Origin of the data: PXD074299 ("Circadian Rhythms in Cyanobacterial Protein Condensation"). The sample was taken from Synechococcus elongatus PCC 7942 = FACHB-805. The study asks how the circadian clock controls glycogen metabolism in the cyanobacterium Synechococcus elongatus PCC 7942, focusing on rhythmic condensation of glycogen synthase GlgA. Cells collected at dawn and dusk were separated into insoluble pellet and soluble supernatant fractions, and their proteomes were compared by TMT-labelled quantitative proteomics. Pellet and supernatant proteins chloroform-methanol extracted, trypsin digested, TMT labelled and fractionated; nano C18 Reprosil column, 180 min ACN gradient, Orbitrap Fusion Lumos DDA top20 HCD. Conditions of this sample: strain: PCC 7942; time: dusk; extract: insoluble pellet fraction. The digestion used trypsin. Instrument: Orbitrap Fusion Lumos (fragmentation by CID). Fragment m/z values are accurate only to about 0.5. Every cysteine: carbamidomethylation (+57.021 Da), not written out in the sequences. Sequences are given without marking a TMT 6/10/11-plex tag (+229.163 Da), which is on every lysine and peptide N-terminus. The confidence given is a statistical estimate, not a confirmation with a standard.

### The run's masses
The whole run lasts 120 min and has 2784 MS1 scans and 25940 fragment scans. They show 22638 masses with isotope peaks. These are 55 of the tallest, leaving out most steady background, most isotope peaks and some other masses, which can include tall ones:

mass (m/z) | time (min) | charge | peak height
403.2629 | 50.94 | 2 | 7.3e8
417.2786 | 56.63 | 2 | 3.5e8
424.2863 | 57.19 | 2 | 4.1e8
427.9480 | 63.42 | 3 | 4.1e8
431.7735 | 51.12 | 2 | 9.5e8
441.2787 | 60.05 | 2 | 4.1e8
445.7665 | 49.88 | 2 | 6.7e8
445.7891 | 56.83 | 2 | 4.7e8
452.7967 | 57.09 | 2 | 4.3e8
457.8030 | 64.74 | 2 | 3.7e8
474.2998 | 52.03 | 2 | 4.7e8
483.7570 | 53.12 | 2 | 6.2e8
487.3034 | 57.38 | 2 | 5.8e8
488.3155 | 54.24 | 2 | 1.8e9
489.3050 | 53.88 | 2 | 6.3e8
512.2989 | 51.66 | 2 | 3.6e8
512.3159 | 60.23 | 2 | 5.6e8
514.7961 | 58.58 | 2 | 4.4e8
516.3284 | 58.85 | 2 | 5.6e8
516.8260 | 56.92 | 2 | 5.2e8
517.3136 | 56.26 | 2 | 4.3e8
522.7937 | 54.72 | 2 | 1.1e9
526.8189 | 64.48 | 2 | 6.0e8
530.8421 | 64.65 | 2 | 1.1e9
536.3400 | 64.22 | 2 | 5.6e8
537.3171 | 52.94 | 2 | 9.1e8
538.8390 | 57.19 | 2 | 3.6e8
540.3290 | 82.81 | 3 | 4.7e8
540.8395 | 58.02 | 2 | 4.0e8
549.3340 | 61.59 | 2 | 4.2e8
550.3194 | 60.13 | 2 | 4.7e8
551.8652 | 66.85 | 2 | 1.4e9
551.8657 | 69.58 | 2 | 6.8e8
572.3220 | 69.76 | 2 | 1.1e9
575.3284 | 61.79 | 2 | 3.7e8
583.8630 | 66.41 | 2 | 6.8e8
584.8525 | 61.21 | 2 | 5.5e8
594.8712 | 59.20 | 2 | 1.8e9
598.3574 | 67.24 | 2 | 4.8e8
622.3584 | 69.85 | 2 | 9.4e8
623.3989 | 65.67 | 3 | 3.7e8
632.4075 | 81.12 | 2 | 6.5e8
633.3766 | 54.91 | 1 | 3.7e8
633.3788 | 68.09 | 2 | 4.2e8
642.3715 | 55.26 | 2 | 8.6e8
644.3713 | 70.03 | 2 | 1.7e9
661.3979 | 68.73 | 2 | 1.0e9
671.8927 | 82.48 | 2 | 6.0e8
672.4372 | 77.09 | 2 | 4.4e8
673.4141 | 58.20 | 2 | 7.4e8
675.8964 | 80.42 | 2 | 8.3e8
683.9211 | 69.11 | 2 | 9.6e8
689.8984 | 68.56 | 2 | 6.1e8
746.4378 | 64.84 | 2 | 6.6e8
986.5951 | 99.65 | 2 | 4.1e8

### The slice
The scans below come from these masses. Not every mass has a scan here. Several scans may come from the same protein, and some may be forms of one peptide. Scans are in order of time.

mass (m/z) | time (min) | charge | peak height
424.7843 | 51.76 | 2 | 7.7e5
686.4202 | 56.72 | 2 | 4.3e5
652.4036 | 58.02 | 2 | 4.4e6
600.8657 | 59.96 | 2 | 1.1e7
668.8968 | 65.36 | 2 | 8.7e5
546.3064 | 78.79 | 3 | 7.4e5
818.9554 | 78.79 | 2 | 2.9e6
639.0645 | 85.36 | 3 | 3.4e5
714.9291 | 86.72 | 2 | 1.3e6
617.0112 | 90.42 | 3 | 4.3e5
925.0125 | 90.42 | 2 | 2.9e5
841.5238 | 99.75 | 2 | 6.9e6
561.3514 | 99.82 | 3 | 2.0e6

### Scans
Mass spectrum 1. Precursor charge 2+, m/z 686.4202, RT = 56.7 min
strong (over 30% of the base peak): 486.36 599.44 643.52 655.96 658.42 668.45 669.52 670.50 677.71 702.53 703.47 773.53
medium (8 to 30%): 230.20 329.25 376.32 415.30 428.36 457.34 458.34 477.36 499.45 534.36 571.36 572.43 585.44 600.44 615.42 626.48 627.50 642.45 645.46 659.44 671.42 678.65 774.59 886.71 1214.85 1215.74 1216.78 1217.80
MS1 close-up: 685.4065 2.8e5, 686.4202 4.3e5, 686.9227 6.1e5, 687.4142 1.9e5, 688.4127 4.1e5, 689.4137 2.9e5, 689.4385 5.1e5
Best candidate: GQAIAPAGTK (firm, 99%)
Protein: Methylthioribose-1-phosphate isomerase (mtnA, Q31LP7)
Peak labels:
376.32	y1+
415.30	b2+
477.36	y2+
486.36	b3+
534.36	y3+
571.36	a4+
599.44	b4+
600.44	b4+ iso1
642.45	a5+
670.50	b5+
671.42	b5+ iso1
677.71	parent-H2O++
702.53	y5+
703.47	y5+ iso1
773.53	y6+
774.59	y6+ iso1
886.71	y7+

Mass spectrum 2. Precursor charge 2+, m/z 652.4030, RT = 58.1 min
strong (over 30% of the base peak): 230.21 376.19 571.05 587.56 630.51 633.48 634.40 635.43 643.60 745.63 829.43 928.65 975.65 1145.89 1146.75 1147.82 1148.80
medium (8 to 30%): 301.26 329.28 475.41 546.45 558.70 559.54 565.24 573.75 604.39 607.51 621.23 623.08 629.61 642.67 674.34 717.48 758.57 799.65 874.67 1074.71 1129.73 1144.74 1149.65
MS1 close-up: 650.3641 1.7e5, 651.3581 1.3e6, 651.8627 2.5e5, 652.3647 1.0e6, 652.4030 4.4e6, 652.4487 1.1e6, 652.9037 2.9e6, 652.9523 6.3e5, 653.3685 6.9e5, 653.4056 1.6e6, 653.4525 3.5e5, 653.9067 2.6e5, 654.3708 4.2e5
Best candidate: VTEAQAVK (firm, 99%)
Protein: 3-methyl-2-oxobutanoate hydroxymethyltransferase (panB, Q31KK8)
Peak labels:
301.26	a1+
329.28	b1+
376.19	y1+
475.41	y2+
546.45	y3+
559.54	b3+
630.51	b4+
643.60	parent-H2O++
745.63	y5+
758.57	b5+
829.43	b6+
874.67	y6+
928.65	b7+
975.65	y7+

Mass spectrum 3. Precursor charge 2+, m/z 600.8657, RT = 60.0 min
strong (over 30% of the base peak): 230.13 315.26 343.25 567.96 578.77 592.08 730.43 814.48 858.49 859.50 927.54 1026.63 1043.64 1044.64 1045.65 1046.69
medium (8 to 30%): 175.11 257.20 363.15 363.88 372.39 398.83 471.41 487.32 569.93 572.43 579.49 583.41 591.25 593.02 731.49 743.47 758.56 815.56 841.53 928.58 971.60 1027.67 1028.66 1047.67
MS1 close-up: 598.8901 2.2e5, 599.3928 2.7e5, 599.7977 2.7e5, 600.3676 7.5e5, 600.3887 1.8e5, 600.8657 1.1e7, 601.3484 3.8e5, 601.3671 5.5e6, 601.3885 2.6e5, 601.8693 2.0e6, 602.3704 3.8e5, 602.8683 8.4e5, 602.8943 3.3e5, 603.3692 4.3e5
Best candidate: LQGNTAIVR (firm, 99%)
Protein: UDP-N-acetylglucosamine 1-carboxyvinyltransferase (murA, Q31QC2)
Peak labels:
175.11	y1+
230.13	y4++
257.20	y2-NH3+
315.26	a1+
343.25	b1+
471.41	b2+
592.08	parent-H2O++
730.43	y7+
731.49	y7+ iso1
743.47	b5+
814.48	b6+
815.56	b6+ iso1
841.53	y8-NH3+
858.49	y8+
859.50	y8+ iso1
927.54	b7+
928.58	b7+ iso1
1026.63	b8+
1027.67	b8+ iso1

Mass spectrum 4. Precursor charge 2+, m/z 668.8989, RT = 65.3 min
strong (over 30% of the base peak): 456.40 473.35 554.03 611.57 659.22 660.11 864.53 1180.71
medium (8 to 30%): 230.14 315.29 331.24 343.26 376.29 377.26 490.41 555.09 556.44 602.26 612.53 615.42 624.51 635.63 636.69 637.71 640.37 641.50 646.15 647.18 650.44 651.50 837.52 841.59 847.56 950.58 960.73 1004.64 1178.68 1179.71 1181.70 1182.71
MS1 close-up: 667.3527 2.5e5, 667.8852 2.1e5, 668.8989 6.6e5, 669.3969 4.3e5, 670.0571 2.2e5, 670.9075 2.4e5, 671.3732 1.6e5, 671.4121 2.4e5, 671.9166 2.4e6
Best candidate: FISSAEPK (firm, 99%)
Protein: Methylenetetrahydrofolate--tRNA-(uracil-5-)-methyltransferase TrmFO (trmFO, Q31NM4)
Peak labels:
376.29	y1+
377.26	b1+
473.35	y2+
490.41	b2+
602.26	y3+
847.56	y6+
864.53	b6+

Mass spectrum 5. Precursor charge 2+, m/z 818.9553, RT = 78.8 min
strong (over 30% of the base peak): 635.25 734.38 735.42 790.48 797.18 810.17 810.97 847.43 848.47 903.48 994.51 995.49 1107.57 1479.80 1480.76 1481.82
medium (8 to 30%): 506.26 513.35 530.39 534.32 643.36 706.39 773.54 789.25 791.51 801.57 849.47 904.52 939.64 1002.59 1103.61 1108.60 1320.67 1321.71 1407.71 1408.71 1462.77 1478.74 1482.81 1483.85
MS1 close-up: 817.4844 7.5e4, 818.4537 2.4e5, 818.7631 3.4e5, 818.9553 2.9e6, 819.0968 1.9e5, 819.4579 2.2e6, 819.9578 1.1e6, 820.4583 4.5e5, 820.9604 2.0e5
Best candidate: SGCTVIFLNQLR (firm, 99%)
Protein: Protein RecA (recA, Q31RD9)
Peak labels:
506.26	a3+
513.35	y4-NH3+
530.39	y4+
534.32	b3+
635.25	b4+
643.36	y5+
706.39	a5+
734.38	b5+
735.42	b5+ iso1
790.48	y6+
791.51	y6+ iso1
810.17	parent-H2O++
847.43	b6+
848.47	b6+ iso1
903.48	y7+
904.52	y7+ iso1
994.51	b7+
995.49	b7+ iso1
1002.59	y8+
1103.61	y9+
1107.57	b8+
1108.60	b8+ iso1
1320.67	y11+
1321.71	y11+ iso1
1462.77	b11+

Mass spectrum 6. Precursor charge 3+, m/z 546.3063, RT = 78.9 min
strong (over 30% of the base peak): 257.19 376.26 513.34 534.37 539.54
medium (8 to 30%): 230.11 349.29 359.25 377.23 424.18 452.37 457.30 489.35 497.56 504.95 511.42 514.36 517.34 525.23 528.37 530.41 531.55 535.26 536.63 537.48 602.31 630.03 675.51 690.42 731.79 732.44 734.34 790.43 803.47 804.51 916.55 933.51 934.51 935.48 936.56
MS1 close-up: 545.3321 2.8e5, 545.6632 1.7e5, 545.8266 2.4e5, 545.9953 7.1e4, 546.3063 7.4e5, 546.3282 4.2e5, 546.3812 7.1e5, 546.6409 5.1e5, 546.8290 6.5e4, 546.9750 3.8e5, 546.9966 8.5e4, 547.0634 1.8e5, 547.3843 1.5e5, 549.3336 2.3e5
The same neutral mass as scan 5, at another charge and at about the same time. Shared peaks include scan 5's b3+, b5+, y4+ and y6+.
Best candidate: SGCTVIFLNQLR (good, 90%)
Protein: Protein RecA (recA, Q31RD9)
Peak labels:
424.18	b6++
452.37	y7++
513.34	y4-NH3+
514.36	y4-NH3+ iso1
530.41	y4+
534.37	b3+
535.26	b3+ iso1
675.51	b10++
734.34	b5+
790.43	y6+

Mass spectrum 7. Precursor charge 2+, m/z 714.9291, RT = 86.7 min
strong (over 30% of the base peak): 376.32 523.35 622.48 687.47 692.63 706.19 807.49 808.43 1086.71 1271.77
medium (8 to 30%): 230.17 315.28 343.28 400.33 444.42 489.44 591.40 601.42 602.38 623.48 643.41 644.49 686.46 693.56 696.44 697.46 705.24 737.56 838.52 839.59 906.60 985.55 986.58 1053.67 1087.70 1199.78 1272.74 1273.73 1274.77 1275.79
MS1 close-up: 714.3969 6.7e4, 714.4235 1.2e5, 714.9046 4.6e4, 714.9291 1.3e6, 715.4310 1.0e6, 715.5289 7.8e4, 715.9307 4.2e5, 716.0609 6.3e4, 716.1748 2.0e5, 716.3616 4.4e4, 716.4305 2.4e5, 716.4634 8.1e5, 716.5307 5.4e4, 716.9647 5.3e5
Best candidate: LTFTDVFK (firm, 99%)
Protein: Probable peptidase (Synpcc7942_2053, Q31LI6)
Peak labels:
315.28	a1+
343.28	b1+
376.32	y1+
444.42	b2+
523.35	y2+
591.40	b3+
622.48	y3+
623.48	y3+ iso1
692.63	b4+
693.56	b4+ iso1
706.19	parent-H2O++
737.56	y4+
807.49	b5+
808.43	b5+ iso1
838.52	y5+
839.59	y5+ iso1
906.60	b6+
985.55	y6+
986.58	y6+ iso1
1053.67	b7+
1086.71	y7+
1087.70	y7+ iso1

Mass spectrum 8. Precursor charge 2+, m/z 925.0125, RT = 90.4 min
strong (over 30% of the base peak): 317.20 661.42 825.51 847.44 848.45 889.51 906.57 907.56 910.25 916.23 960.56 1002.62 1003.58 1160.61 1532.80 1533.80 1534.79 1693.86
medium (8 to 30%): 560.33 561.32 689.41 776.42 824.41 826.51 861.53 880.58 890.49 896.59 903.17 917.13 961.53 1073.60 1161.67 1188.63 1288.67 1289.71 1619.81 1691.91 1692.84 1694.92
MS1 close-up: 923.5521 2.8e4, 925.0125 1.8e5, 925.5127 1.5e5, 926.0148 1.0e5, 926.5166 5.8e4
Best candidate: SPFQSLLWTGSQLR (firm, 99%)
Protein: Methylthioribose-1-phosphate isomerase (mtnA, Q31LP7)
Peak labels:
317.20	b1+
560.33	y5+
561.32	b3+
661.42	y6+
689.41	b4+
776.42	b5+
847.44	y7+
848.45	y7+ iso1
861.53	a6+
889.51	b6+
890.49	b6+ iso1
916.23	parent-H2O++
960.56	y8+
961.53	y8+ iso1
1002.62	b7+
1003.58	b7+ iso1
1073.60	y9+
1160.61	y10+
1161.67	y10+ iso1
1188.63	b8+
1288.67	y11+
1289.71	b9+
1532.80	y13+
1533.80	y13+ iso1

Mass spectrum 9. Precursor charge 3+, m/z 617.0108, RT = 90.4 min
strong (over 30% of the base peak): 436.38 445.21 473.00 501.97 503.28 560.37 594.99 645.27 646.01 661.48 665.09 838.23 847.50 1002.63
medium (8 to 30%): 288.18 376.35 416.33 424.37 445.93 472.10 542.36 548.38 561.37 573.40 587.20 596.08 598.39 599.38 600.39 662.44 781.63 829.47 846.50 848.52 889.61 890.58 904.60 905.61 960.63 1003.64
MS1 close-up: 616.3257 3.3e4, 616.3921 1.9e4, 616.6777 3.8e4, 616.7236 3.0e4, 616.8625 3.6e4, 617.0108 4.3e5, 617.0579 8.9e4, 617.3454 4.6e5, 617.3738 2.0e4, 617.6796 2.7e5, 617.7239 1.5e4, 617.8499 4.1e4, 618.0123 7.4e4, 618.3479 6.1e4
Same neutral mass as scan 8, at another charge and at about the same time. Recurring here: that scan's b6+, b7+, y5+, y6+, y7+ and y8+.
Best candidate: SPFQSLLWTGSQLR (firm, 99%)
Protein: Methylthioribose-1-phosphate isomerase (mtnA, Q31LP7)
Peak labels:
288.18	y2+
416.33	y3+
424.37	y7++
501.97	b7++
503.28	y4+
542.36	y5-H2O+
560.37	y5+
594.99	b8++
645.27	b9++ or y11++
661.48	y6+
662.44	y6+ iso1
665.09	b10-H2O++
781.63	b12++
838.23	b13++
847.50	y7+
848.52	y7+ iso1
889.61	b6+
890.58	b6+ iso1
960.63	y8+
1002.63	b7+
1003.64	b7+ iso1

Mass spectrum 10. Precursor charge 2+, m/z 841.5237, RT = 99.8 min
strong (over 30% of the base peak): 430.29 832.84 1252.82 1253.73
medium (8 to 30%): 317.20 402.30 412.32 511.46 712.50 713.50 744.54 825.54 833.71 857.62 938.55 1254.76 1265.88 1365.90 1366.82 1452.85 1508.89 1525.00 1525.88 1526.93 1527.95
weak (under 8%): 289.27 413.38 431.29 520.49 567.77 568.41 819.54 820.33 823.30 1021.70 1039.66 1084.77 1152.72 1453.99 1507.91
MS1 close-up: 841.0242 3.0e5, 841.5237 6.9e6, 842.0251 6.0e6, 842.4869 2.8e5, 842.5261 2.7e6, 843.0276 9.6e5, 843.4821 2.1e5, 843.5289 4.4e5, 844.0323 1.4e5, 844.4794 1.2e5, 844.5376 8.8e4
Best candidate: SLPANLLTLILER (firm, 99%)
Protein: 3-dehydroquinate synthase (aroB, Q5N3D4)
Peak labels:
289.27	a1+
317.20	b1+
402.30	a2+
412.32	b2-H2O+
430.29	b2+
431.29	b2+ iso1
712.50	b5+
713.50	b5+ iso1
744.54	y6+
825.54	b6+
832.84	parent-H2O++
857.62	y7+
938.55	b7+
1021.70	b8-H2O+
1039.66	b8+
1084.77	y9+
1152.72	b9+
1252.82	y11+
1253.73	y11+ iso1
1265.88	b10+
1365.90	y12+
1366.82	y12+ iso1
1507.91	b12+

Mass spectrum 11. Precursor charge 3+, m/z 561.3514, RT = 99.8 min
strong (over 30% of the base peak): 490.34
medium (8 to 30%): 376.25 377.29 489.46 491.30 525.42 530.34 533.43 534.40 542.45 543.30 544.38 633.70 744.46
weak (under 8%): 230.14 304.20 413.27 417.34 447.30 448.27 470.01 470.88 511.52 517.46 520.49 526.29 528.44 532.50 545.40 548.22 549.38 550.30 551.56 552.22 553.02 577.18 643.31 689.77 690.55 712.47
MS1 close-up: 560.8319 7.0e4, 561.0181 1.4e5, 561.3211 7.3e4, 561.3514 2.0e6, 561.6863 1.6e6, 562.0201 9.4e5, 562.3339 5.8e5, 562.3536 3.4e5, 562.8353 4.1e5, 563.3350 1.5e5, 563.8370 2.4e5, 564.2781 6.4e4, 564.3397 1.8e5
Best candidate: SLPANLLTLILER (firm, 99%)
Protein: 3-dehydroquinate synthase (aroB, Q5N3D4)
Peak labels:
304.20	y2+
417.34	y3+
470.01	b7++
520.49	b8++
530.34	y4+
543.30	y9++
633.70	b10++
643.31	y5+
712.47	b5+
744.46	y6+

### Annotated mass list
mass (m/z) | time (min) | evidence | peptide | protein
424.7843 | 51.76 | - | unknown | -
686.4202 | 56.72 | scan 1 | GQAIAPAGTK | mtnA
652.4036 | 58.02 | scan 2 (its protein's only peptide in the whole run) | VTEAQAVK | panB (rests on one peptide)
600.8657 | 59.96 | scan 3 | LQGNTAIVR | murA
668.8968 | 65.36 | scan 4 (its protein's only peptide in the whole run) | FISSAEPK | trmFO (rests on one peptide)
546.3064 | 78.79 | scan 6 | SGCTVIFLNQLR | recA
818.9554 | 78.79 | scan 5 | SGCTVIFLNQLR | recA
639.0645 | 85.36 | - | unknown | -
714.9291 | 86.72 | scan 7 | LTFTDVFK | Probable peptidase (Q31LI6)
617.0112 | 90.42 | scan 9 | SPFQSLLWTGSQLR | mtnA
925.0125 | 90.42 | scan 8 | SPFQSLLWTGSQLR | mtnA
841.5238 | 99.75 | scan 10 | SLPANLLTLILER | aroB
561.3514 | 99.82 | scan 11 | SLPANLLTLILER | aroB

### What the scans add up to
- Scans 1, 8 and 9: 2 peptides of Methylthioribose-1-phosphate isomerase (mtnA, Q31LP7). These scans cover residues 2-15 and 299-308 of its 348 residues.